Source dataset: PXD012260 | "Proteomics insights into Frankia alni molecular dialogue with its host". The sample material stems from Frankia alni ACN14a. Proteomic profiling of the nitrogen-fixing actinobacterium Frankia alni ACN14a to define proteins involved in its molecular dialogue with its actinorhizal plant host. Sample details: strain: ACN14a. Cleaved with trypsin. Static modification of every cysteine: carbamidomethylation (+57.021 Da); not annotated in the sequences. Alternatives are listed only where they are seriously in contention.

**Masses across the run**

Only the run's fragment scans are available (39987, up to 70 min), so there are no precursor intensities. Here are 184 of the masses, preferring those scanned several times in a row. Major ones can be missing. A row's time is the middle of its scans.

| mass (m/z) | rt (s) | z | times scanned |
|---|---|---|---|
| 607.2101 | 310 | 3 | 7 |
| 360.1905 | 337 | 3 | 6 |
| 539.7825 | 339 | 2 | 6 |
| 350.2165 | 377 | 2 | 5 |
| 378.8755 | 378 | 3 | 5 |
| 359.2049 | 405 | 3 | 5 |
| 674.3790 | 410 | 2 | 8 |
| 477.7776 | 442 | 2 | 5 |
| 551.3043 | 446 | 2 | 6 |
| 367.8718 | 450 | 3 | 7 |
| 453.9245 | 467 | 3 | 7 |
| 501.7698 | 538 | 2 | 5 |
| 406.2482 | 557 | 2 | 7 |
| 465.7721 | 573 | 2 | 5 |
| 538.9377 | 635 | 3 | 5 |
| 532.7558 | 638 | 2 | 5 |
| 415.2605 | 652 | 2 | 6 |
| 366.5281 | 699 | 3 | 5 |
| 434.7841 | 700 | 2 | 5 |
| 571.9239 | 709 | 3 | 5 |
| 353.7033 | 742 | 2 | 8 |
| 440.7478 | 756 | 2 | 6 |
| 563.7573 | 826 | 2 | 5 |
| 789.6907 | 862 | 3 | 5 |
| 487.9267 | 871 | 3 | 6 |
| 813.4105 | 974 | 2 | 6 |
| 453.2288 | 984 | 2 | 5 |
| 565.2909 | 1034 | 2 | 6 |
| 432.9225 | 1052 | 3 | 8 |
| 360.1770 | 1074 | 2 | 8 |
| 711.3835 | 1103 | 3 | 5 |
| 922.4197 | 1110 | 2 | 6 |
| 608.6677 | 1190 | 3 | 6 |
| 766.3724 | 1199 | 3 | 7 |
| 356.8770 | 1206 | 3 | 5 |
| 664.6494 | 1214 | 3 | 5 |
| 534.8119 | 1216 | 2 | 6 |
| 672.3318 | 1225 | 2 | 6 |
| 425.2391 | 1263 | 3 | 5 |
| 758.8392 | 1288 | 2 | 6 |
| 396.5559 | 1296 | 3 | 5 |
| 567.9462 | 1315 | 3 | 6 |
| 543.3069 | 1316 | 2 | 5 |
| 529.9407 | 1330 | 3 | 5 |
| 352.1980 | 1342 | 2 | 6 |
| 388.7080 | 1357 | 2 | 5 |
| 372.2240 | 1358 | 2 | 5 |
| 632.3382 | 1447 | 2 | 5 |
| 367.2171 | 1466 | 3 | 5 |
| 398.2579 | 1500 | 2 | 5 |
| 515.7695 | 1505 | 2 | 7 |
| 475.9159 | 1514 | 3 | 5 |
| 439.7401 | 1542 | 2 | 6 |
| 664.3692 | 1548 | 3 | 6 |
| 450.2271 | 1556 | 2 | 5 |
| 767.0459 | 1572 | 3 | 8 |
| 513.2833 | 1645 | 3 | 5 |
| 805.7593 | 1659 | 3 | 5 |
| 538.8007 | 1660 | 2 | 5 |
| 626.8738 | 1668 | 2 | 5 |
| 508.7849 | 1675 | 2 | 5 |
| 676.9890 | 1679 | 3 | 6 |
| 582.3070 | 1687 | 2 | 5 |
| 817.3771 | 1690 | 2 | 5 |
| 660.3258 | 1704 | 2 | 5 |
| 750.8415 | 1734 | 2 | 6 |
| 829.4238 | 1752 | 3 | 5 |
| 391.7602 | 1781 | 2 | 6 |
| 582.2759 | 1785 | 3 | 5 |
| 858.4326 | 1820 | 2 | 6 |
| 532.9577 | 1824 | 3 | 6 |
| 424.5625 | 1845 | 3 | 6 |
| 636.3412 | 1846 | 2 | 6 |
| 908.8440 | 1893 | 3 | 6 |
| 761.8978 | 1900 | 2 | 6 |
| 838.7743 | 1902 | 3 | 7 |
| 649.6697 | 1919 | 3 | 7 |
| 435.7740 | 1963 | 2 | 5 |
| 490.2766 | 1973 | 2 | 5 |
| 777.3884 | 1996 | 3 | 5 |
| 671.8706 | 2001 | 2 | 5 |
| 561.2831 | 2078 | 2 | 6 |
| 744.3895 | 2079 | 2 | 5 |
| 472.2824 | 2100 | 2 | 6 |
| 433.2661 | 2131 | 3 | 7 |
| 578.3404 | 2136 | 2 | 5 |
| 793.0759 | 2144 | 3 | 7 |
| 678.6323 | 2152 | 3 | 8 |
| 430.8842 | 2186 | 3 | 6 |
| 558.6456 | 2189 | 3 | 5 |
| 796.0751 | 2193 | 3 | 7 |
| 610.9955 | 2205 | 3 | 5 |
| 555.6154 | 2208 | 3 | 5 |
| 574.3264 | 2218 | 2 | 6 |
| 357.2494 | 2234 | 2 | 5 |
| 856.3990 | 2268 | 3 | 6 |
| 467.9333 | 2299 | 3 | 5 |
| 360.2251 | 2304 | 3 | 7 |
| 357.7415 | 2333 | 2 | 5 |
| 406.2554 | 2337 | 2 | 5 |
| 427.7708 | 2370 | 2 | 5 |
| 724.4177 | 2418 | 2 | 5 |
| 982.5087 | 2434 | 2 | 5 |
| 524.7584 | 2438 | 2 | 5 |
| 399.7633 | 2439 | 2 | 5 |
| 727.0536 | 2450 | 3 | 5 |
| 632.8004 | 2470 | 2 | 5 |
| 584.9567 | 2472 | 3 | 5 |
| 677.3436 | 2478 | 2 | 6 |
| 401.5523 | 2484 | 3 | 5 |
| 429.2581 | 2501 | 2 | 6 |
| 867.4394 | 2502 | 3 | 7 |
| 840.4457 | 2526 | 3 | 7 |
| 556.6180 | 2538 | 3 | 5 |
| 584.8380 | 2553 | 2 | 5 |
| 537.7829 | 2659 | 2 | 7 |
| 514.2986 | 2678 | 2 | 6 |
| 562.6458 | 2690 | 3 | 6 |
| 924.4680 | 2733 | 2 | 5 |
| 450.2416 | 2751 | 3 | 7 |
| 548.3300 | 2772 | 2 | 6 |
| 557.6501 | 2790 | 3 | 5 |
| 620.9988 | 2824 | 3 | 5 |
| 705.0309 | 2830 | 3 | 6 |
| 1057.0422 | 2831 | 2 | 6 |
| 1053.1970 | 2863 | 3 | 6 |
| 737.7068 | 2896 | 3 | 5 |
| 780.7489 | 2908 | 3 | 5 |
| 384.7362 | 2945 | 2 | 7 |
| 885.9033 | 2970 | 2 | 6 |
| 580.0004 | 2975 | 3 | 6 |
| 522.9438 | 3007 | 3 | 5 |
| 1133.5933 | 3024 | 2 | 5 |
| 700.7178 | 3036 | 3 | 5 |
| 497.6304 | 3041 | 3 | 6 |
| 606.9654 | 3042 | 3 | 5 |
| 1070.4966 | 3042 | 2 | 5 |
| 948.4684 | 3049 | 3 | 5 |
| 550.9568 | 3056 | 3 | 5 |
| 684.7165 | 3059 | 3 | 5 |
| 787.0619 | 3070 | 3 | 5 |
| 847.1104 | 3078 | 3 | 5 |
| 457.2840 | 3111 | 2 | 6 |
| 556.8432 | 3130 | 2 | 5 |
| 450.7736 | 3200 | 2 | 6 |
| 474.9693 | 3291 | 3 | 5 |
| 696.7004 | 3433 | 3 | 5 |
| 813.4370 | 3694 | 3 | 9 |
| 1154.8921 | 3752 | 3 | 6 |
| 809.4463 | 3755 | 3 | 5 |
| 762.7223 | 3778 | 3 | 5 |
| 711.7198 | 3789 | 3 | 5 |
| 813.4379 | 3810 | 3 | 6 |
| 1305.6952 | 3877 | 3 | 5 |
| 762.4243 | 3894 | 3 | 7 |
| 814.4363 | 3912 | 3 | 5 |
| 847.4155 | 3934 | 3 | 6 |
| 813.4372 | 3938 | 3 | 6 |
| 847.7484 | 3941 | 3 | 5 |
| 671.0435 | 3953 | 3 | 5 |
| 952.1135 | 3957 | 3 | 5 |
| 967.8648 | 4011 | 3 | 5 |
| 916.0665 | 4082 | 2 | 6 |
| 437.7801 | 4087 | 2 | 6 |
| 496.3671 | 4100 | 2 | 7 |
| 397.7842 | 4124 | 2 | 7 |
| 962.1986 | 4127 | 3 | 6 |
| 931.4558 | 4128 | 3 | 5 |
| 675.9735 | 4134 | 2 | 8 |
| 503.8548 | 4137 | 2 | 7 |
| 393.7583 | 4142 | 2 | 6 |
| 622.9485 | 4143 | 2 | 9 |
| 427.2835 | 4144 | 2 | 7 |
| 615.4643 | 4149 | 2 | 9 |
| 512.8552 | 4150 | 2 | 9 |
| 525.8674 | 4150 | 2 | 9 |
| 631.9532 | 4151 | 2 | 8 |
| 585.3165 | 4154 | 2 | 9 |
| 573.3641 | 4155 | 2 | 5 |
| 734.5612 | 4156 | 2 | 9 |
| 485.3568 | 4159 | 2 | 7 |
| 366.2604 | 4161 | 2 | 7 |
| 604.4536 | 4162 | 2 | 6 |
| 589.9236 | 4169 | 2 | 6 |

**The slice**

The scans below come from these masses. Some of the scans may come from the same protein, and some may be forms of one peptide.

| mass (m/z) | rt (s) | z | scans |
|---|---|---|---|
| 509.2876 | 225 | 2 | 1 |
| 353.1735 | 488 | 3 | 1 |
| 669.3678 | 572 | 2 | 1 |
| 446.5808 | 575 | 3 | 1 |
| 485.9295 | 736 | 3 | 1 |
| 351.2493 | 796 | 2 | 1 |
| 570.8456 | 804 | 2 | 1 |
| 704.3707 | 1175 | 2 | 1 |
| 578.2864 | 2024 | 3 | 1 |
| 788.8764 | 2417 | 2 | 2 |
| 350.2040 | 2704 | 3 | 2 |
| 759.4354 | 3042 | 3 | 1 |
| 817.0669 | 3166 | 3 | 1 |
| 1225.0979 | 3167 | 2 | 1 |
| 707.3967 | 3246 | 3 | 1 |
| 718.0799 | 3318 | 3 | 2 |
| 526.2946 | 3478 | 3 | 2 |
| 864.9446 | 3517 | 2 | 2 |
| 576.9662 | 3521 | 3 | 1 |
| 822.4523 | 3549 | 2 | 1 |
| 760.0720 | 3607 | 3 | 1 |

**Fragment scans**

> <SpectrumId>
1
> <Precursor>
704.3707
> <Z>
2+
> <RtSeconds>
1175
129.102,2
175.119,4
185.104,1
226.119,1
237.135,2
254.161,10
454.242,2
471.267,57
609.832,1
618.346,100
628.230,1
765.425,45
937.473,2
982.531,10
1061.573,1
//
Best candidate: GDPRPVVTDPQAR, 90%
Fragment ions: 175.119 -> y1 +R, 471.267 -> y4 +PQA, 982.531 -> y9, 618.346 -> y11(2+) +PR, 937.473 -> b9, 454.242 -> y4-NH3, 609.832 -> y11-NH3(2+), 226.119 -> internal-PQ, 254.161 -> internal-PR

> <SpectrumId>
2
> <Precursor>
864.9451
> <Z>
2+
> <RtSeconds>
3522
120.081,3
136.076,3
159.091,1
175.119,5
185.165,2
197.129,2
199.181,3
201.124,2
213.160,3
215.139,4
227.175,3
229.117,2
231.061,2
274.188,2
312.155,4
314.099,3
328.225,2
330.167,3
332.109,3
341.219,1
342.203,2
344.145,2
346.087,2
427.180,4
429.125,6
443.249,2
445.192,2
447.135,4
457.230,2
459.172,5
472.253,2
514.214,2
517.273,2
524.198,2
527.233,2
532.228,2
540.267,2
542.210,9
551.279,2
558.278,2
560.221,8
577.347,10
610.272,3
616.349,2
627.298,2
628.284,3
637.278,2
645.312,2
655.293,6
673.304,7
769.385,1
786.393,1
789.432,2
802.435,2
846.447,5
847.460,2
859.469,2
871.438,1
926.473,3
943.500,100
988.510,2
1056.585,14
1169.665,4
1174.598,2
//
Best candidate: LDDDTLLPGPDALFAR, 99%
Fragment ions: 175.119 -> y1 +R, 577.347 -> y5, 789.432 -> y7 +PD, 846.447 -> y8 +G, 943.500 -> y9 +P, 472.253 -> y9(2+), 1056.585 -> y10 +L, 1169.665 -> y11 +L, 229.117 -> b2 +LD, 344.145 -> b3 +D, 459.172 -> b4 +D, 560.221 -> b5 +T, 673.304 -> b6 +L, 786.393 -> b7 +L, 926.473 -> y9-NH3, 542.210 -> b5-H2O, 655.293 -> b6-H2O, 201.124 -> a2, 532.228 -> a5, 645.312 -> a6, 197.129 -> internal-TL-H2O, 199.181 -> internal-LL-CO, 215.139 -> internal-TL, 227.175 -> internal-LL, 231.061 -> internal-DD, 312.155 -> internal-DTL-H2O, 314.099 -> internal-DDT-H2O, 328.225 -> internal-TLL, 330.167 -> internal-DTL, 332.109 -> internal-DDT, 346.087 -> internal-DDD, 443.249 -> internal-DTLL, 445.192 -> internal-DDTL, 447.135 -> internal-DDDT, 551.279 -> internal-PGPDAL, 120.081 -> F immonium

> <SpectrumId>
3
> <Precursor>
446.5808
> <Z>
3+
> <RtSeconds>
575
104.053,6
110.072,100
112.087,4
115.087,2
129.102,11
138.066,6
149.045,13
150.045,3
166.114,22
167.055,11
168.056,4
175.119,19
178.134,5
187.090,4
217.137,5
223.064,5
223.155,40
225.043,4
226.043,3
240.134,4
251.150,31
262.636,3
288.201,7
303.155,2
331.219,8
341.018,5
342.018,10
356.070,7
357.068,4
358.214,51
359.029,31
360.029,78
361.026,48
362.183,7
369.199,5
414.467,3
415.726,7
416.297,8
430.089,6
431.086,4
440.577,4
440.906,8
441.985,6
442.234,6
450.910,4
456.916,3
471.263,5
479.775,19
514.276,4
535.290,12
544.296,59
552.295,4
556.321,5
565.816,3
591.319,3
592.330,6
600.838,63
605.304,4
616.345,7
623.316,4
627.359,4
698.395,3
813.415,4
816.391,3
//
Best candidate: HLEKDAALERR, 99%
Fragment ions: 175.119 -> y1 +R, 331.219 -> y2 +R, 166.114 -> y2(2+), 358.214 -> y6(2+), 415.726 -> y7(2+) +D, 479.775 -> y8(2+) +K, 544.296 -> y9(2+) +E, 600.838 -> y10(2+) +L, 251.150 -> b2 +HL, 623.316 -> b5 +EKD, 556.321 -> y4-NH3, 627.359 -> y5-NH3, 698.395 -> y6-NH3, 813.415 -> y7-NH3, 471.263 -> y8-NH3(2+), 535.290 -> y9-H2O(2+), 592.330 -> y10-NH3(2+), 362.183 -> b3-H2O, 605.304 -> b5-H2O, 303.155 -> b5-H2O(2+), 223.155 -> a2, 440.577 -> parent-H2O(3+), 440.906 -> parent-NH3(3+), 110.072 -> H immonium, 112.087 -> R-NH3 immonium

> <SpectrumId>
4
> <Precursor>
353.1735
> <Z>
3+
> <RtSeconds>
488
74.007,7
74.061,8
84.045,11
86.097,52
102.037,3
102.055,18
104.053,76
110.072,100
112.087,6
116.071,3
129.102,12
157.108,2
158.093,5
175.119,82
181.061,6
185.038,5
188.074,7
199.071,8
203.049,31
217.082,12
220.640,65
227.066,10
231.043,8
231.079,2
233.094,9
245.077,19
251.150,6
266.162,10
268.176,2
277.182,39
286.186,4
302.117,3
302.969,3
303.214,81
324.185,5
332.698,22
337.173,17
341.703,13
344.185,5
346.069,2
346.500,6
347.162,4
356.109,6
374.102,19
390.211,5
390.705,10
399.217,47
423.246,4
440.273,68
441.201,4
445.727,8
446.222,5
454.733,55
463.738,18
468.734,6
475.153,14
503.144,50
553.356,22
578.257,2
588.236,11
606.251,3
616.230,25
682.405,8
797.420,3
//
Best candidate: MEDELHKR, 99%
Fragment ions: 175.119 -> y1 +R, 303.214 -> y2 +K, 440.273 -> y3 +H, 220.640 -> y3(2+), 553.356 -> y4 +L, 277.182 -> y4(2+), 682.405 -> y5 +E, 341.703 -> y5(2+), 797.420 -> y6 +D, 399.217 -> y6(2+), 463.738 -> y7(2+) +E, 157.108 -> y1-H2O, 158.093 -> y1-NH3, 286.186 -> y2-NH3, 423.246 -> y3-NH3, 332.698 -> y5-H2O(2+), 390.211 -> y6-H2O(2+), 390.705 -> y6-NH3(2+), 454.733 -> y7-H2O(2+), 233.094 -> a2, 217.082 -> internal-ED-CO, 227.066 -> internal-ED-H2O, 245.077 -> internal-ED, 251.150 -> internal-LH, 266.162 -> internal-HK, 84.045 -> E-H2O immonium, 86.097 -> L/I immonium, 102.055 -> E immonium, 104.053 -> M immonium, 110.072 -> H immonium, 112.087 -> R-NH3 immonium

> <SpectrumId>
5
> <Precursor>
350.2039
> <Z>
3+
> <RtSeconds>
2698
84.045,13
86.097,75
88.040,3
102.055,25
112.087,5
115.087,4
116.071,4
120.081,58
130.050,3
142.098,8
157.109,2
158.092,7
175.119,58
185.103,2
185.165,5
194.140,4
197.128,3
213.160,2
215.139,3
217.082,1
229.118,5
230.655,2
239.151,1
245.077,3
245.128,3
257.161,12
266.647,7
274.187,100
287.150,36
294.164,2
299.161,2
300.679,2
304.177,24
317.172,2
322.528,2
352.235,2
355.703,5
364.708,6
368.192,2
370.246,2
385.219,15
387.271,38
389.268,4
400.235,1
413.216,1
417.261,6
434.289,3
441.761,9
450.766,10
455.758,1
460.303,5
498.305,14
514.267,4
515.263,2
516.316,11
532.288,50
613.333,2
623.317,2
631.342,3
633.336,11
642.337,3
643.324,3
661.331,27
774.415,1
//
Best candidate: FRLDELVR at M+1, 99%
Fragment ions: 175.119 -> y1 +R, 274.187 -> y2 +V, 387.271 -> y3 +L, 194.140 -> y3(2+), 516.316 -> y4 +E, 631.342 -> y5 +D, 450.766 -> y7(2+) +RL, 304.177 -> b2 +FR, 417.261 -> b3 +L, 532.288 -> b4 +D, 266.647 -> b4(2+), 661.331 -> b5 +E, 774.415 -> b6 +L, 157.109 -> y1-H2O, 158.092 -> y1-NH3, 257.161 -> y2-NH3, 370.246 -> y3-NH3, 498.305 -> y4-H2O, 613.333 -> y5-H2O, 441.761 -> y7-H2O(2+), 287.150 -> b2-NH3, 400.235 -> b3-NH3, 515.263 -> b4-NH3, 643.324 -> b5-H2O, 389.268 -> a3, 633.336 -> a5, 185.165 -> internal-LV-CO, 213.160 -> internal-LV, 217.082 -> internal-DE-CO, 229.118 -> internal-LD, 245.077 -> internal-DE, 385.219 -> internal-RLD, 84.045 -> E-H2O immonium, 86.097 -> L/I immonium, 88.040 -> D immonium, 102.055 -> E immonium, 112.087 -> R-NH3 immonium, 120.081 -> F immonium

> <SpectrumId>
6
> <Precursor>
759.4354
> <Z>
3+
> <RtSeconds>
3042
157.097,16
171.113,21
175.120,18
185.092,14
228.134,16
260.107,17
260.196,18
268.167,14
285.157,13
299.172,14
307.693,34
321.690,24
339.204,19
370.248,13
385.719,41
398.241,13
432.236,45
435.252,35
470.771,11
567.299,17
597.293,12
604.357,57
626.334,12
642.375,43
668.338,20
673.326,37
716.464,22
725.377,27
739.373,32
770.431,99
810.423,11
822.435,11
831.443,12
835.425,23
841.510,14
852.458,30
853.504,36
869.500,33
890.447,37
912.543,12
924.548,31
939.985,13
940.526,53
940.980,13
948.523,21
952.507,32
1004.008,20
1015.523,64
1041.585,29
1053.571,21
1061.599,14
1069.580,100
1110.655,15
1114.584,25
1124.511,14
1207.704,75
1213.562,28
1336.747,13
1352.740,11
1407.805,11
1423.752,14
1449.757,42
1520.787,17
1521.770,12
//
Best candidate: RFQPIQVAEPSVAHTIEILK, 90%
Fragment ions: 260.196 -> y2 +LK, 716.464 -> y6, 853.504 -> y7 +H, 924.548 -> y8 +A, 1110.655 -> y10 +SV, 1207.704 -> y11 +P, 604.357 -> y11(2+), 1336.747 -> y12 +E, 1407.805 -> y13 +A, 432.236 -> b3 +RFQ, 642.375 -> b5 +PI, 321.690 -> b5(2+), 770.431 -> b6 +Q, 385.719 -> b6(2+), 869.500 -> b7 +V, 435.252 -> b7(2+), 940.526 -> b8 +A, 470.771 -> b8(2+), 1069.580 -> b9 +E, 1352.740 -> b12 +PSV, 1423.752 -> b13 +A, 831.443 -> b15(2+) +HT, 952.507 -> b17(2+) +IE, 822.435 -> b15-H2O(2+), 841.510 -> a7, 912.543 -> a8, 1041.585 -> a9, 157.097 -> internal-PS-CO, 171.113 -> internal-VA, 185.092 -> internal-PS, 228.134 -> internal-QV, 299.172 -> internal-QVA, 339.204 -> internal-QPI

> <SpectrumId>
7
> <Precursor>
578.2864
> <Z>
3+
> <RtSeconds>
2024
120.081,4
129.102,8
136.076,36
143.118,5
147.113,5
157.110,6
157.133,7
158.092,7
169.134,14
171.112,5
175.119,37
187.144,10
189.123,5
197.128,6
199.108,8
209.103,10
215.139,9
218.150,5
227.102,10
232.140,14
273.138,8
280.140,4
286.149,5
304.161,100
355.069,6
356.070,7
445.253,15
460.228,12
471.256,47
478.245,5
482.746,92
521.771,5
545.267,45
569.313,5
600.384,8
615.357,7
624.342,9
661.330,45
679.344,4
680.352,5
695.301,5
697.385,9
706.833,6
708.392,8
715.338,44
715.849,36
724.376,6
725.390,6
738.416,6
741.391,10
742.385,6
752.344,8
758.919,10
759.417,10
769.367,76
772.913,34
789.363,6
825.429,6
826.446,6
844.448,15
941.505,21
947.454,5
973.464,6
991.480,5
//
Best candidate: RMTAPPDLREFDER, 90%
Fragment ions: 175.119 -> y1 +R, 304.161 -> y2 +E, 695.301 -> y5 +EFD, 482.746 -> y7(2+) +LR, 769.367 -> b7, 157.110 -> y1-H2O, 158.092 -> y1-NH3, 286.149 -> y2-H2O, 947.454 -> y7-NH3, 752.344 -> b7-NH3, 706.833 -> b12-NH3(2+), 120.081 -> F immonium

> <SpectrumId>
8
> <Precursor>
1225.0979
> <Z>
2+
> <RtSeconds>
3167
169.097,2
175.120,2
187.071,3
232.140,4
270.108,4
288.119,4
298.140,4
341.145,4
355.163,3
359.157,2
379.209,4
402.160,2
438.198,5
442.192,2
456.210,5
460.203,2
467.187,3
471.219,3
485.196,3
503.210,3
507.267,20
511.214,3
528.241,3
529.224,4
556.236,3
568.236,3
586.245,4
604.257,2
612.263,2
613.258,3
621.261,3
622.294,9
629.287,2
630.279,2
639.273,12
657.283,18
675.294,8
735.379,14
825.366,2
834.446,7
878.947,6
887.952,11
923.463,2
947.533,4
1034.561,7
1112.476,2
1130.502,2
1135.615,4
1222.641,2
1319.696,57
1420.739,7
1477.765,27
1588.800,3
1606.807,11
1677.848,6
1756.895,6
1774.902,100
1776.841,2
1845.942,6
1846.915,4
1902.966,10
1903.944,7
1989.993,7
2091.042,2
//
Best candidate: GETATSGAPAEGTPSTSLVLDQFGR, 99%
Fragment ions: 175.120 -> y1 +R, 232.140 -> y2 +G, 379.209 -> y3 +F, 507.267 -> y4 +Q, 622.294 -> y5 +D, 735.379 -> y6 +L, 834.446 -> y7 +V, 947.533 -> y8 +L, 1034.561 -> y9 +S, 1135.615 -> y10 +T, 1222.641 -> y11 +S, 1319.696 -> y12 +P, 1420.739 -> y13 +T, 1477.765 -> y14 +G, 1606.807 -> y15 +E, 1677.848 -> y16 +A, 1774.902 -> y17 +P, 887.952 -> y17(2+), 1845.942 -> y18 +A, 923.463 -> y18(2+), 1902.966 -> y19 +G, 1989.993 -> y20 +S, 2091.042 -> y21 +T, 187.071 -> b2 +GE, 288.119 -> b3 +T, 359.157 -> b4 +A, 460.203 -> b5 +T, 604.257 -> b7 +SG, 675.294 -> b8 +A, 1130.502 -> b13, 1588.800 -> y15-H2O, 1756.895 -> y17-H2O, 878.947 -> y17-H2O(2+), 270.108 -> b3-H2O, 341.145 -> b4-H2O, 442.192 -> b5-H2O, 529.224 -> b6-H2O, 586.245 -> b7-H2O, 657.283 -> b8-H2O, 825.366 -> b10-H2O, 1112.476 -> b13-H2O, 169.097 -> internal-AP, 298.140 -> internal-PAE, 355.163 -> internal-PAEG, 456.210 -> internal-PAEGT

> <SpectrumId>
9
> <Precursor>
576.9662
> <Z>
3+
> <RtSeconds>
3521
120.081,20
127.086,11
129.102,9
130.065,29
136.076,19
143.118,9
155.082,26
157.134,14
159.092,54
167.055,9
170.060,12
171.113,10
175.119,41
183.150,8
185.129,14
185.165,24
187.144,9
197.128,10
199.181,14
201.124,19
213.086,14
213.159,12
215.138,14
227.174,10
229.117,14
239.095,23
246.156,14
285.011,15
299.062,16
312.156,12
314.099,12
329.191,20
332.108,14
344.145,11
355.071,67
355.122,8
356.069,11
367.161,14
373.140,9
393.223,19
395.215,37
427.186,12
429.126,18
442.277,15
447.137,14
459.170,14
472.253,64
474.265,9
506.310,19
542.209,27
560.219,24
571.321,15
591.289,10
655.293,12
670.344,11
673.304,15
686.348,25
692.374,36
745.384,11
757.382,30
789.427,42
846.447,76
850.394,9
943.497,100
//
The same neutral mass as scan 2, in a different charge state and at about the same time. Recurring here: that scan's b4, b5, b6, y1, y7, y8, y9 and y9(2+).
Best candidate: LDDDTLLPGPDALFAR, 99%
Fragment ions: 175.119 -> y1 +R, 246.156 -> y2 +A, 393.223 -> y3 +F, 506.310 -> y4 +L, 692.374 -> y6 +DA, 789.427 -> y7 +P, 395.215 -> y7(2+), 846.447 -> y8 +G, 943.497 -> y9 +P, 472.253 -> y9(2+), 229.117 -> b2 +LD, 344.145 -> b3 +D, 459.170 -> b4 +D, 560.219 -> b5 +T, 673.304 -> b6 +L, 542.209 -> b5-H2O, 655.293 -> b6-H2O, 201.124 -> a2, 127.086 -> internal-PG-CO, 155.082 -> internal-PG, 157.134 -> internal-AL-CO, 185.129 -> internal-AL, 187.144 -> internal-TL-CO, 197.128 -> internal-TL-H2O, 199.181 -> internal-LL-CO, 213.086 -> internal-PD, 215.138 -> internal-TL, 227.174 -> internal-LL, 314.099 -> internal-DDT-H2O, 332.108 -> internal-DDT, 367.161 -> internal-PGPD, 447.137 -> internal-DDDT, 120.081 -> F immonium

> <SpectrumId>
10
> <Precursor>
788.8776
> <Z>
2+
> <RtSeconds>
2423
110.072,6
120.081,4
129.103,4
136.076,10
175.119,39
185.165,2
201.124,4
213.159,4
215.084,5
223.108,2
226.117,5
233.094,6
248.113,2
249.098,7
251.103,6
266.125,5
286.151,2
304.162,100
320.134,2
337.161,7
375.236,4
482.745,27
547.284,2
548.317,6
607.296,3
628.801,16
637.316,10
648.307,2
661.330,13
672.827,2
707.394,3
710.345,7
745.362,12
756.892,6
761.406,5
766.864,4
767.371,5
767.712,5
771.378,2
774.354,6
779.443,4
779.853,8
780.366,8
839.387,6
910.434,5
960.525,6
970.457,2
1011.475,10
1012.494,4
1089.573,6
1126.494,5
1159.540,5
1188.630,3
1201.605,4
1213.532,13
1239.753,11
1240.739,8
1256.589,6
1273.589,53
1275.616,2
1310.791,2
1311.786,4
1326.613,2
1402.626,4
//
Against scan 7, the neutral mass is about 156.10 Da lighter. Shared peaks include scan 7's y1, y2 and y7(2+).
Best candidate: MTAPPDLREFDER, 95%
Fragment ions: 175.119 -> y1 +R, 304.162 -> y2 +E, 482.745 -> y7(2+), 637.316 -> y10(2+) +PPD, 672.827 -> y11(2+) +A, 233.094 -> b2 +MT, 1011.475 -> b9, 1273.589 -> b11 +FD, 1402.626 -> b12 +E, 286.151 -> y2-H2O, 1159.540 -> y9-NH3, 1256.589 -> y10-NH3, 628.801 -> y10-NH3(2+), 215.084 -> b2-H2O, 780.366 -> parent-NH3(2+), 120.081 -> F immonium

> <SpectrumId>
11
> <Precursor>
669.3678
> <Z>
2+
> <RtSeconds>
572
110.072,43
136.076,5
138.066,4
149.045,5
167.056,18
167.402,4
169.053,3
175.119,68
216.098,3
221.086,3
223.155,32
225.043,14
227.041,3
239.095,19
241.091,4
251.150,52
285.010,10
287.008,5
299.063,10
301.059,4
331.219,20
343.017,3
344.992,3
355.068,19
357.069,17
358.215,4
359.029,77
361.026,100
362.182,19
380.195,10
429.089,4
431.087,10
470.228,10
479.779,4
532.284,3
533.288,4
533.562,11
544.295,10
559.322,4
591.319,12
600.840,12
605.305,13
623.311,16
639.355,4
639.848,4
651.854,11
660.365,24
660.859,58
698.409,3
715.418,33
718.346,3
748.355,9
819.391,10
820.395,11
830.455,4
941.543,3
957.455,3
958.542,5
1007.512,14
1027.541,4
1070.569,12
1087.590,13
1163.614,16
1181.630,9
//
The same neutral mass as scan 3, in a different charge state and at about the same time. Recurring here: scan 3's b2, b5, y1, y2, y6(2+), y8(2+), y9(2+) and y10(2+).
Best candidate: HLEKDAALERR, 99%
Fragment ions: 175.119 -> y1 +R, 331.219 -> y2 +R, 715.418 -> y6, 358.215 -> y6(2+), 830.455 -> y7 +D, 958.542 -> y8 +K, 479.779 -> y8(2+), 1087.590 -> y9 +E, 544.295 -> y9(2+), 600.840 -> y10(2+) +L, 251.150 -> b2 +HL, 380.195 -> b3 +E, 623.311 -> b5 +KD, 1007.512 -> b9, 1163.614 -> b10 +R, 1070.569 -> y9-NH3, 362.182 -> b3-H2O, 605.305 -> b5-H2O, 748.355 -> b7-NH3, 223.155 -> a2, 660.365 -> parent-H2O(2+), 660.859 -> parent-NH3(2+), 110.072 -> H immonium

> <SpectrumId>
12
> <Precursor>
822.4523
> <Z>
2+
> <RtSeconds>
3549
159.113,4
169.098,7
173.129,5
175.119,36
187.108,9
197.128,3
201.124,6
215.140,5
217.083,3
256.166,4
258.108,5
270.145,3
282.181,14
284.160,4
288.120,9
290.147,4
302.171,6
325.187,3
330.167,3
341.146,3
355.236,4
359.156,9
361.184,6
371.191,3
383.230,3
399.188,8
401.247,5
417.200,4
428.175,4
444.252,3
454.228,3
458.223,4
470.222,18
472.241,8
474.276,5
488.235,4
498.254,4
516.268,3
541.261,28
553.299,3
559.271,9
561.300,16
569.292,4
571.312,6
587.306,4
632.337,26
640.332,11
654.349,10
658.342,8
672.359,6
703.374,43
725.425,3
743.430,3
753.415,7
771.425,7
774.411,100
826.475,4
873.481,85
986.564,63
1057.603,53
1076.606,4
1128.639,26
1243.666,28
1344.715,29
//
Best candidate: VSITDAALVAAASLADR, 99%
Fragment ions: 175.119 -> y1 +R, 290.147 -> y2 +D, 361.184 -> y3 +A, 561.300 -> y5 +SL, 632.337 -> y6 +A, 703.374 -> y7 +A, 774.411 -> y8 +A, 873.481 -> y9 +V, 986.564 -> y10 +L, 1057.603 -> y11 +A, 1128.639 -> y12 +A, 1243.666 -> y13 +D, 1344.715 -> y14 +T, 187.108 -> b2 +VS, 516.268 -> b5 +ITD, 587.306 -> b6 +A, 658.342 -> b7 +A, 771.425 -> b8 +L, 169.098 -> b2-H2O, 282.181 -> b3-H2O, 383.230 -> b4-H2O, 498.254 -> b5-H2O, 569.292 -> b6-H2O, 640.332 -> b7-H2O, 753.415 -> b8-H2O, 159.113 -> a2, 743.430 -> a8, 173.129 -> internal-SI-CO, 197.128 -> internal-IT-H2O, 201.124 -> internal-SI, 215.140 -> internal-IT, 217.083 -> internal-TD, 256.166 -> internal-AAL, 258.108 -> internal-DAA, 284.160 -> internal-SIT-H2O, 288.120 -> internal-TDA, 302.171 -> internal-SIT, 330.167 -> internal-ITD, 355.236 -> internal-AALV, 359.156 -> internal-TDAA, 371.191 -> internal-DAAL, 417.200 -> internal-SITD

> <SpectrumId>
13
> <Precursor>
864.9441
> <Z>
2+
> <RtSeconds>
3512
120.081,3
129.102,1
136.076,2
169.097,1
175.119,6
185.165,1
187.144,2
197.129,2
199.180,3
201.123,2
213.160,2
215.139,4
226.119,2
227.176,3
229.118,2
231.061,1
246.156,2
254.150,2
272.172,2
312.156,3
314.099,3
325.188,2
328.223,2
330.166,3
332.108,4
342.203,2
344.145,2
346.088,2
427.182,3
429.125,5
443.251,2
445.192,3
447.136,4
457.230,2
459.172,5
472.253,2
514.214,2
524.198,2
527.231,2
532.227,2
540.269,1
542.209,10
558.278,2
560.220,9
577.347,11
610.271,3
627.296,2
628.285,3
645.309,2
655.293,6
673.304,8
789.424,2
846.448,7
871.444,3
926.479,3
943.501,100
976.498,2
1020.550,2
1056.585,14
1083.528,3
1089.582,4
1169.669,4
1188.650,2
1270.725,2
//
Same precursor as scan 2 and at about the same time. The peaks in common include scan 2's y1, y5, y7, y8, y9, y9(2+), y10 and y11.
Best candidate: LDDDTLLPGPDALFAR, 99%
Fragment ions: 175.119 -> y1 +R, 246.156 -> y2 +A, 577.347 -> y5 +ALF, 789.424 -> y7 +PD, 846.448 -> y8 +G, 943.501 -> y9 +P, 472.253 -> y9(2+), 1056.585 -> y10 +L, 1169.669 -> y11 +L, 1270.725 -> y12 +T, 229.118 -> b2 +LD, 344.145 -> b3 +D, 459.172 -> b4 +D, 560.220 -> b5 +T, 673.304 -> b6 +L, 926.479 -> y9-NH3, 542.209 -> b5-H2O, 655.293 -> b6-H2O, 201.123 -> a2, 532.227 -> a5, 645.309 -> a6, 187.144 -> internal-TL-CO, 197.129 -> internal-TL-H2O, 199.180 -> internal-LL-CO, 215.139 -> internal-TL, 227.176 -> internal-LL, 231.061 -> internal-DD, 312.156 -> internal-DTL-H2O, 314.099 -> internal-DDT-H2O, 328.223 -> internal-TLL, 330.166 -> internal-DTL, 332.108 -> internal-DDT, 346.088 -> internal-DDD, 443.251 -> internal-DTLL, 445.192 -> internal-DDTL, 447.136 -> internal-DDDT, 120.081 -> F immonium

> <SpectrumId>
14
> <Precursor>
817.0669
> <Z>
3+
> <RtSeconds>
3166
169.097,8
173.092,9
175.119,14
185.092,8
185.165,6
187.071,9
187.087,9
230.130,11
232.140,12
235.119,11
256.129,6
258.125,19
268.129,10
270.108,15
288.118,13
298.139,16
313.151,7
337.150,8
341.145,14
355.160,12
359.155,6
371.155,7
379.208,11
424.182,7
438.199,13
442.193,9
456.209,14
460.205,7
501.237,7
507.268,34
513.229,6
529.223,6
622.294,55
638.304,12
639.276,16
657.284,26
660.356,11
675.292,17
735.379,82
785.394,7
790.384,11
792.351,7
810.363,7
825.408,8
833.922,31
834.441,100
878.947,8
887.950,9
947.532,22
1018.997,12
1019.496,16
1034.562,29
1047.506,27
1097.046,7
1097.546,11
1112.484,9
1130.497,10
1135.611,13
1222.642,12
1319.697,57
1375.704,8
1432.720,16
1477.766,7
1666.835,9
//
Same neutral mass as scan 8, in a different charge state and at about the same time. The peaks in common include scan 8's y7, y8, y9, y10, y11, y12, y14 and y17(2+).
Best candidate: GETATSGAPAEGTPSTSLVLDQFGR, 99%
Fragment ions: 175.119 -> y1 +R, 232.140 -> y2 +G, 379.208 -> y3 +F, 507.268 -> y4 +Q, 622.294 -> y5 +D, 735.379 -> y6 +L, 834.441 -> y7 +V, 947.532 -> y8 +L, 1034.562 -> y9 +S, 1135.611 -> y10 +T, 1222.642 -> y11 +S, 1319.697 -> y12 +P, 660.356 -> y12(2+), 1477.766 -> y14 +GT, 887.950 -> y17(2+) +PAE, 187.071 -> b2 +GE, 288.118 -> b3 +T, 359.155 -> b4 +A, 460.205 -> b5 +T, 675.292 -> b8 +SGA, 1130.497 -> b13, 878.947 -> y17-H2O(2+), 270.108 -> b3-H2O, 341.145 -> b4-H2O, 442.193 -> b5-H2O, 529.223 -> b6-H2O, 657.284 -> b8-H2O, 1112.484 -> b13-H2O, 169.097 -> internal-AP, 173.092 -> internal-TA, 185.092 -> internal-PS, 256.129 -> internal-GTP, 298.139 -> internal-PAE, 313.151 -> internal-SGAP, 355.160 -> internal-PAEG, 456.209 -> internal-PAEGT

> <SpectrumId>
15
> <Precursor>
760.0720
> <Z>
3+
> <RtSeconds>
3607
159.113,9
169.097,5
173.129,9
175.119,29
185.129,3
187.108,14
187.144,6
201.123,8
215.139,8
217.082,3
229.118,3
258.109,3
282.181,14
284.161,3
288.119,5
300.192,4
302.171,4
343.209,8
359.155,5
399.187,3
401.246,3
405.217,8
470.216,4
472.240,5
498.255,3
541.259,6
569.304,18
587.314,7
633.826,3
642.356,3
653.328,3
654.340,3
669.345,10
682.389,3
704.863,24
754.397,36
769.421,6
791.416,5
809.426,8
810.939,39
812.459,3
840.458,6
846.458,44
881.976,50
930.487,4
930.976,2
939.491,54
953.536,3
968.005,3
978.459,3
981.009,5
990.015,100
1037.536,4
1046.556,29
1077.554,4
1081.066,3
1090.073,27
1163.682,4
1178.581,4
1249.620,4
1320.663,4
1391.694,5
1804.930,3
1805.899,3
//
Best candidate: VSITDAALVAAASLADRYISDR, 99%
Fragment ions: 175.119 -> y1 +R, 653.328 -> y5, 809.426 -> y6 +R, 405.217 -> y6(2+), 498.255 -> y8(2+) +AD, 633.826 -> y11(2+) +ASL, 669.345 -> y12(2+) +A, 704.863 -> y13(2+) +A, 754.397 -> y14(2+) +V, 810.939 -> y15(2+) +L, 846.458 -> y16(2+) +A, 881.976 -> y17(2+) +A, 939.491 -> y18(2+) +D, 990.015 -> y19(2+) +T, 1046.556 -> y20(2+) +I, 1090.073 -> y21(2+) +S, 187.108 -> b2 +VS, 300.192 -> b3 +I, 791.416 -> y6-H2O, 978.459 -> y8-NH3, 1178.581 -> y10-NH3, 1249.620 -> y11-NH3, 1320.663 -> y12-NH3, 1391.694 -> y13-NH3, 930.487 -> y18-H2O(2+), 930.976 -> y18-NH3(2+), 981.009 -> y19-H2O(2+), 1081.066 -> y21-H2O(2+), 169.097 -> b2-H2O, 282.181 -> b3-H2O, 159.113 -> a2, 173.129 -> internal-SI-CO, 185.129 -> internal-AL, 187.144 -> internal-IT-CO, 201.123 -> internal-SI, 215.139 -> internal-IT, 217.082 -> internal-TD, 258.109 -> internal-DAA, 284.161 -> internal-SIT-H2O, 288.119 -> internal-TDA, 302.171 -> internal-SIT, 359.155 -> internal-TDAA

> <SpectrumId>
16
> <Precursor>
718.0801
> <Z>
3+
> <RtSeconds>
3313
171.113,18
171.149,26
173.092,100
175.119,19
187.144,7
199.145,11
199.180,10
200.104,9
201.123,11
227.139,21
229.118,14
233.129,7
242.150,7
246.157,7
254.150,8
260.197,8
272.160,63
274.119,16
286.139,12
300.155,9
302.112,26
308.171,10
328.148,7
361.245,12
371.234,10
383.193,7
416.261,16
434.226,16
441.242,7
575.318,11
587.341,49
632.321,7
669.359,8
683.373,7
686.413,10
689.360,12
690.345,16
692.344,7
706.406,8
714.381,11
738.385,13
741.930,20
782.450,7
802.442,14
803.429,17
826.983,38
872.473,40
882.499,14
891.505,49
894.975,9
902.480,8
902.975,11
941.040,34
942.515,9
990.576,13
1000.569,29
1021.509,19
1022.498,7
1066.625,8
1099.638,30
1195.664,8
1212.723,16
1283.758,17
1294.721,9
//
Best candidate: TAVVEGLAQAIVKGEVPETLK, 99%
Fragment ions: 260.197 -> y2 +LK, 361.245 -> y3 +T, 587.341 -> y5 +PE, 686.413 -> y6 +V, 872.473 -> y8 +GE, 1000.569 -> y9 +K, 1099.638 -> y10 +V, 1212.723 -> y11 +I, 1283.758 -> y12 +A, 706.406 -> y13(2+) +Q, 741.930 -> y14(2+) +A, 826.983 -> y16(2+) +GL, 891.505 -> y17(2+) +E, 941.040 -> y18(2+) +V, 990.576 -> y19(2+) +V, 173.092 -> b2 +TA, 272.160 -> b3 +V, 882.499 -> y17-H2O(2+), 254.150 -> b3-H2O, 171.113 -> internal-AV, 171.149 -> internal-VV-CO, 199.145 -> internal-VV, 200.104 -> internal-AQ, 201.123 -> internal-VE-CO, 229.118 -> internal-VE, 242.150 -> internal-GLA, 286.139 -> internal-VEG, 300.155 -> internal-EGL, 328.148 -> internal-PET, 383.193 -> internal-GEVP

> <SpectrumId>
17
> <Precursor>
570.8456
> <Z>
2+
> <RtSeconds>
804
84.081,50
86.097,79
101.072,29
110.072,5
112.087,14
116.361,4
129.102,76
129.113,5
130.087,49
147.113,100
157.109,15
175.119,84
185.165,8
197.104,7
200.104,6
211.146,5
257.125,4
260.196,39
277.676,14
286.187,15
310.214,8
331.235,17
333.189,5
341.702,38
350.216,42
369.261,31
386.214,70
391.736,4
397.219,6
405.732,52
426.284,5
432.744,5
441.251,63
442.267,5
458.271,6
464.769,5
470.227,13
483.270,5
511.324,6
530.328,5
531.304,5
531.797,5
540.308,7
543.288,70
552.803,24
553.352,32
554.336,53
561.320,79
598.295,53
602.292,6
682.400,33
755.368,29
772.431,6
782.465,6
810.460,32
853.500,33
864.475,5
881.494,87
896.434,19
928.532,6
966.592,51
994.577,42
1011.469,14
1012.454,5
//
Best candidate: RVIGQQQAIK, 99%
Fragment ions: 147.113 -> y1 +K, 260.196 -> y2 +I, 331.235 -> y3 +A, 772.431 -> y7, 369.261 -> b3 +RVI, 426.284 -> b4 +G, 554.336 -> b5 +Q, 277.676 -> b5(2+), 682.400 -> b6 +Q, 341.702 -> b6(2+), 810.460 -> b7 +Q, 405.732 -> b7(2+), 881.494 -> b8 +A, 441.251 -> b8(2+), 994.577 -> b9 +I, 129.102 -> y1-H2O, 130.087 -> y1-NH3, 442.267 -> y4-NH3, 333.189 -> b6-NH3(2+), 397.219 -> b7-NH3(2+), 864.475 -> b8-NH3, 432.744 -> b8-NH3(2+), 129.113 -> a1, 782.465 -> a7, 853.500 -> a8, 200.104 -> internal-QA, 257.125 -> internal-QQ, 84.081 -> K-NH3 immonium, 86.097 -> L/I immonium, 101.072 -> Q immonium, 112.087 -> R-NH3 immonium

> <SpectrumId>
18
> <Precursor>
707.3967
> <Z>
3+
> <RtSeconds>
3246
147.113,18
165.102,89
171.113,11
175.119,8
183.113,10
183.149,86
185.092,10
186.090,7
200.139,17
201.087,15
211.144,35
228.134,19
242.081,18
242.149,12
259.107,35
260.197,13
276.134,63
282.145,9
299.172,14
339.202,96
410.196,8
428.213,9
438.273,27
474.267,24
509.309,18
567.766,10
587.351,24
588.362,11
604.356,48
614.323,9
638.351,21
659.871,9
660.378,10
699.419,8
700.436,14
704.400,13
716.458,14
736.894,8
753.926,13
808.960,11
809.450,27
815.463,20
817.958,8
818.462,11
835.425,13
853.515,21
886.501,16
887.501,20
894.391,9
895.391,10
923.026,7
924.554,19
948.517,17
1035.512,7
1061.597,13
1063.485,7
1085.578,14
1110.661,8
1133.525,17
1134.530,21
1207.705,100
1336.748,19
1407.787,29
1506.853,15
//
Relative to scan 6, this peptide measures about 156.12 Da lighter. Shared peaks include scan 6's y6, y7, y8, y10, y11, y11(2+), y12 and y13. Shifted by that mass: that scan's b6 to 614.323 (b5 here).
Best candidate: FQPIQVAEPSVAHTIEILK, 99%
Fragment ions: 147.113 -> y1 +K, 260.197 -> y2 +L, 716.458 -> y6, 853.515 -> y7 +H, 924.554 -> y8 +A, 1110.661 -> y10 +SV, 1207.705 -> y11 +P, 604.356 -> y11(2+), 1336.748 -> y12 +E, 1407.787 -> y13 +A, 704.400 -> y13(2+), 1506.853 -> y14 +V, 753.926 -> y14(2+), 817.958 -> y15(2+) +Q, 923.026 -> y17(2+) +PI, 276.134 -> b2 +FQ, 614.323 -> b5 +PIQ, 659.871 -> y12-H2O(2+), 808.960 -> y15-H2O(2+), 809.450 -> y15-NH3(2+), 259.107 -> b2-NH3, 299.172 -> internal-QVA, 339.202 -> internal-QPI, 428.213 -> internal-QVAE, 438.273 -> internal-PIQV, 509.309 -> internal-PIQVA, 638.351 -> internal-PIQVAE, 660.378 -> y12-H2O(2+)+i, 818.462 -> y15(2+)+i

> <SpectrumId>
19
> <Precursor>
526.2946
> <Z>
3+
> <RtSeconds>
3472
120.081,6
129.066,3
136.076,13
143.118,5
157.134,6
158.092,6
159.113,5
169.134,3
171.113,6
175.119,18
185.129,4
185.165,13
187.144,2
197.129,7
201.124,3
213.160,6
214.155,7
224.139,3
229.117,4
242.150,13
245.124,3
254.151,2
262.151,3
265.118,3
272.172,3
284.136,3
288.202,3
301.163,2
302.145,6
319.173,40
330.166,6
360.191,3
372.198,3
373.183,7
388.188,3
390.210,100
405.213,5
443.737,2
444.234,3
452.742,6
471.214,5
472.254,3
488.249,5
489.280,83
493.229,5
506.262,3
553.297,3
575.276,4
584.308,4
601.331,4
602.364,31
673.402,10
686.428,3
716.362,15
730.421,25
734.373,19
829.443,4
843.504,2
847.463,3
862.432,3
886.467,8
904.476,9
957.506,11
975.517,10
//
Best candidate: QLYTLDLGALVAGSR, 99%
Fragment ions: 175.119 -> y1 +R, 262.151 -> y2 +S, 319.173 -> y3 +G, 390.210 -> y4 +A, 489.280 -> y5 +V, 602.364 -> y6 +L, 673.402 -> y7 +A, 730.421 -> y8 +G, 843.504 -> y9 +L, 242.150 -> b2 +QL, 405.213 -> b3 +Y, 506.262 -> b4 +T, 734.373 -> b6 +LD, 847.463 -> b7 +L, 904.476 -> b8 +G, 975.517 -> b9 +A, 158.092 -> y1-NH3, 245.124 -> y2-NH3, 301.163 -> y3-H2O, 302.145 -> y3-NH3, 372.198 -> y4-H2O, 373.183 -> y4-NH3, 472.254 -> y5-NH3, 224.139 -> b2-H2O, 388.188 -> b3-NH3, 488.249 -> b4-H2O, 601.331 -> b5-H2O, 716.362 -> b6-H2O, 829.443 -> b7-H2O, 886.467 -> b8-H2O, 957.506 -> b9-H2O, 214.155 -> a2, 129.066 -> internal-GA, 143.118 -> internal-LG-CO, 157.134 -> internal-AL-CO, 171.113 -> internal-LG, 185.129 -> internal-AL, 185.165 -> internal-LV-CO, 201.124 -> internal-LD-CO, 213.160 -> internal-LV, 229.117 -> internal-LD, 265.118 -> internal-YT, 330.166 -> internal-TLD, 493.229 -> internal-YTLD, 136.076 -> Y immonium

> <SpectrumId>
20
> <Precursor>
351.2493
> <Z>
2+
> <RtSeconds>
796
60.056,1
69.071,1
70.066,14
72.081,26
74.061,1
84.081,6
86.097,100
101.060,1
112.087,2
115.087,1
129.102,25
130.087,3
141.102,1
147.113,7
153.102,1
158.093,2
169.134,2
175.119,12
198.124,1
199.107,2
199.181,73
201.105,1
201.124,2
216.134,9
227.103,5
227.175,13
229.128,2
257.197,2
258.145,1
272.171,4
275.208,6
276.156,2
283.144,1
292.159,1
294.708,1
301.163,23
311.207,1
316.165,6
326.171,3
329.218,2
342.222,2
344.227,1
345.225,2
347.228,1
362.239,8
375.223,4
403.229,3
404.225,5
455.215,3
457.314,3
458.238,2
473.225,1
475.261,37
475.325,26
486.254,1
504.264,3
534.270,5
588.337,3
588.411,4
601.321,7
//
Best candidate: no peptide assigned

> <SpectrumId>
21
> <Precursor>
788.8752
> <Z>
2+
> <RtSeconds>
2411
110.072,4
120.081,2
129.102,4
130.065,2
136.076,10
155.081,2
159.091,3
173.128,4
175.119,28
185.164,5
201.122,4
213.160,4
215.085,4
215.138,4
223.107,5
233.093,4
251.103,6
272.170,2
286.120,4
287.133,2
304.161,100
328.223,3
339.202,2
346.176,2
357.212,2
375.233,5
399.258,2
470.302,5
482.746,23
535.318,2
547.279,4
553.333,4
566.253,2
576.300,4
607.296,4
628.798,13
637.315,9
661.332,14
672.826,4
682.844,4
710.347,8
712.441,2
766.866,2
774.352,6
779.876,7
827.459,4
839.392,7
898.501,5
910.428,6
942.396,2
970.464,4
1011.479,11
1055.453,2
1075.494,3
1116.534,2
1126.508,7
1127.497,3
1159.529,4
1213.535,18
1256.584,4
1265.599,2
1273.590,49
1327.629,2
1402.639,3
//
The same precursor as scan 10 and at about the same time. Recurring here: that scan's b9, b11, b12, y1, y2, y7(2+), y10(2+) and y11(2+).
Best candidate: MTAPPDLREFDER, 99%
Fragment ions: 175.119 -> y1 +R, 304.161 -> y2 +E, 566.253 -> y4 +FD, 482.746 -> y7(2+) +LRE, 637.315 -> y10(2+) +PPD, 672.826 -> y11(2+) +A, 233.093 -> b2 +MT, 1011.479 -> b9, 1273.590 -> b11 +FD, 1402.639 -> b12 +E, 287.133 -> y2-NH3, 1159.529 -> y9-NH3, 628.798 -> y10-NH3(2+), 1327.629 -> y11-NH3, 215.085 -> b2-H2O, 286.120 -> b3-H2O, 1256.584 -> b11-NH3, 779.876 -> parent-H2O(2+), 120.081 -> F immonium
Probable second peptide in the scan: YSISDTAEYGDVTR, 2+, precursor 788.86. Ions: 251.103 -> b2, 375.233 -> y3, 710.347 -> y6, 839.392 -> y7, 910.428 -> y8, 1126.508 -> y10, 1213.535 -> y11

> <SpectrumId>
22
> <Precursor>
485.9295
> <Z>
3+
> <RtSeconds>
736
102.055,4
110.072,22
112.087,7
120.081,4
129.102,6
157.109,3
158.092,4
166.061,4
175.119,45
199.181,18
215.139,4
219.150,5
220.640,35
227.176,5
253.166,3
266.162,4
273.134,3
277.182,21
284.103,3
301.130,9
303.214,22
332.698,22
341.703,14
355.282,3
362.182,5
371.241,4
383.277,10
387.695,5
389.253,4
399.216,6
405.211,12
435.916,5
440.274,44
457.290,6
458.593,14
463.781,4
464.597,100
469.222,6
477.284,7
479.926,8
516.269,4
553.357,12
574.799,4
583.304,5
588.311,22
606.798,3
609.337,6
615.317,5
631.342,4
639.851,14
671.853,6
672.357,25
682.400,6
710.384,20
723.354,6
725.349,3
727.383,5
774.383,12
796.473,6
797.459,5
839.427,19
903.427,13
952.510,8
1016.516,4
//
Against scan 4, the neutral mass is about 398.27 Da heavier. The peaks in common include that scan's y2, y3, y3(2+), y4, y4(2+), y5, y5(2+) and y6(2+).
Best candidate: LLRM[+15.9949]EDELHKR, 99%
Fragment ions: 175.119 -> y1 +R, 303.214 -> y2 +K, 440.274 -> y3 +H, 220.640 -> y3(2+), 553.357 -> y4 +L, 277.182 -> y4(2+), 682.400 -> y5 +E, 341.703 -> y5(2+), 399.216 -> y6(2+) +D, 671.853 -> y10(2+), 227.176 -> b2 +LL, 383.277 -> b3 +R, 774.383 -> b6 +M[+15.9949]ED, 387.695 -> b6(2+), 903.427 -> b7 +E, 1016.516 -> b8 +L, 157.109 -> y1-H2O, 158.092 -> y1-NH3, 332.698 -> y5-H2O(2+), 606.798 -> y9-NH3(2+), 639.851 -> y10-CH4SO(2+), 710.384 -> b6-CH4SO, 839.427 -> b7-CH4SO, 952.510 -> b8-CH4SO, 199.181 -> a2, 355.282 -> a3, 464.597 -> parent-CH4SO(3+), 479.926 -> parent-H2O(3+), 266.162 -> internal-HK, 102.055 -> E immonium, 110.072 -> H immonium, 112.087 -> R-NH3 immonium

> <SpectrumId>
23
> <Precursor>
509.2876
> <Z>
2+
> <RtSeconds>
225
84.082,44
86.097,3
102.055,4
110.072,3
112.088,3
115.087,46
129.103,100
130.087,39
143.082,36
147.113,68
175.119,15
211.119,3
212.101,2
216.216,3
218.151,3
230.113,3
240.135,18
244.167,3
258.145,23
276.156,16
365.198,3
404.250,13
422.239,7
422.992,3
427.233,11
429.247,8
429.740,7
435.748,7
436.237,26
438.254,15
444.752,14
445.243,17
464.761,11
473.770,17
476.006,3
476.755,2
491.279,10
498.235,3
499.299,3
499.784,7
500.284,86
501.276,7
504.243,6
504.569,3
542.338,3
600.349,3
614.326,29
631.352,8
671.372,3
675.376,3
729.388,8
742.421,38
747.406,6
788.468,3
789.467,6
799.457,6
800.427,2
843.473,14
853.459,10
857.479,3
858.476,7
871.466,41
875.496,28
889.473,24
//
Best candidate: AASLRDKEK, 99%
Fragment ions: 147.113 -> y1 +K, 276.156 -> y2 +E, 404.250 -> y3 +K, 675.376 -> y5 +RD, 788.468 -> y6 +L, 875.496 -> y7 +S, 438.254 -> y7(2+), 473.770 -> y8(2+) +A, 143.082 -> b2 +AA, 230.113 -> b3 +S, 499.299 -> b5 +LR, 614.326 -> b6 +D, 742.421 -> b7 +K, 871.466 -> b8 +E, 436.237 -> b8(2+), 129.103 -> y1-H2O, 130.087 -> y1-NH3, 258.145 -> y2-H2O, 857.479 -> y7-H2O, 858.476 -> y7-NH3, 429.247 -> y7-H2O(2+), 429.740 -> y7-NH3(2+), 464.761 -> y8-H2O(2+), 212.101 -> b3-H2O, 853.459 -> b8-H2O, 427.233 -> b8-H2O(2+), 115.087 -> a2, 843.473 -> a8, 500.284 -> parent-H2O(2+), 84.082 -> K-NH3 immonium, 86.097 -> L/I immonium, 102.055 -> E immonium, 112.088 -> R-NH3 immonium

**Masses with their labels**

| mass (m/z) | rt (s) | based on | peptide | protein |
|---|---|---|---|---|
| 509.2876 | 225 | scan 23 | AASLRDKEK | clpB |
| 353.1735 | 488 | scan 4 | MEDELHKR | clpB |
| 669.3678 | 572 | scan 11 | HLEKDAALERR | clpB |
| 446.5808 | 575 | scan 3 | HLEKDAALERR | clpB |
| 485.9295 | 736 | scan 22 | LLRM[+15.9949]EDELHKR | clpB |
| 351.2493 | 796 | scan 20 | unassigned | - |
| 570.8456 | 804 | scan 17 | RVIGQQQAIK | clpB |
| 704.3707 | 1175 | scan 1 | GDPRPVVTDPQAR | NAD(P)-binding domain-containing protein (Q0RJ51) |
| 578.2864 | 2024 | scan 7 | RMTAPPDLREFDER | clpB |
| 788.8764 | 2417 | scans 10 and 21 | MTAPPDLREFDER | clpB |
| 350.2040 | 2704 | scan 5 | FRLDELVR at M+1 | NAD(P)-binding domain-containing protein (Q0RJ51) |
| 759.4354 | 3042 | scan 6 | RFQPIQVAEPSVAHTIEILK | clpB |
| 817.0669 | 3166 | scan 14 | GETATSGAPAEGTPSTSLVLDQFGR | clpB |
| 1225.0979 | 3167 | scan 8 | GETATSGAPAEGTPSTSLVLDQFGR | clpB |
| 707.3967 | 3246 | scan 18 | FQPIQVAEPSVAHTIEILK | clpB |
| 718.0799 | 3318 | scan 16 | TAVVEGLAQAIVKGEVPETLK | clpB |
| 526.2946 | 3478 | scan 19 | QLYTLDLGALVAGSR | clpB |
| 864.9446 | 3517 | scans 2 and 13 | LDDDTLLPGPDALFAR | NAD(P)-binding domain-containing protein (Q0RJ51) |
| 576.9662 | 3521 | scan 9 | LDDDTLLPGPDALFAR | NAD(P)-binding domain-containing protein (Q0RJ51) |
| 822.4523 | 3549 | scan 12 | VSITDAALVAAASLADR | clpB |
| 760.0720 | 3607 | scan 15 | VSITDAALVAAASLADRYISDR | clpB |

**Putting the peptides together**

- Scans 1, 2, 5, 9 and 13: 3 peptides of NAD(P)-binding domain-containing protein (FRAAL3819, Q0RJ51). These scans cover residues 190-197, 204-216 and 222-237 of its 253 residues.
- Scans 3, 4, 6, 7, 8, 10, 11, 12, 14, 15, 16, 17, 18, 19, 21, 22 and 23: 14 peptides of ATP-dependent protease, Hsp 100, part of multi-chaperone system with DnaK, DnaJ, and GrpE (clpB, Q0RB85). These scans cover residues 149-173, 220-240, 243-257, 328-357, 369-390, 411-424, 444-452 and 504-523 of its 834 residues.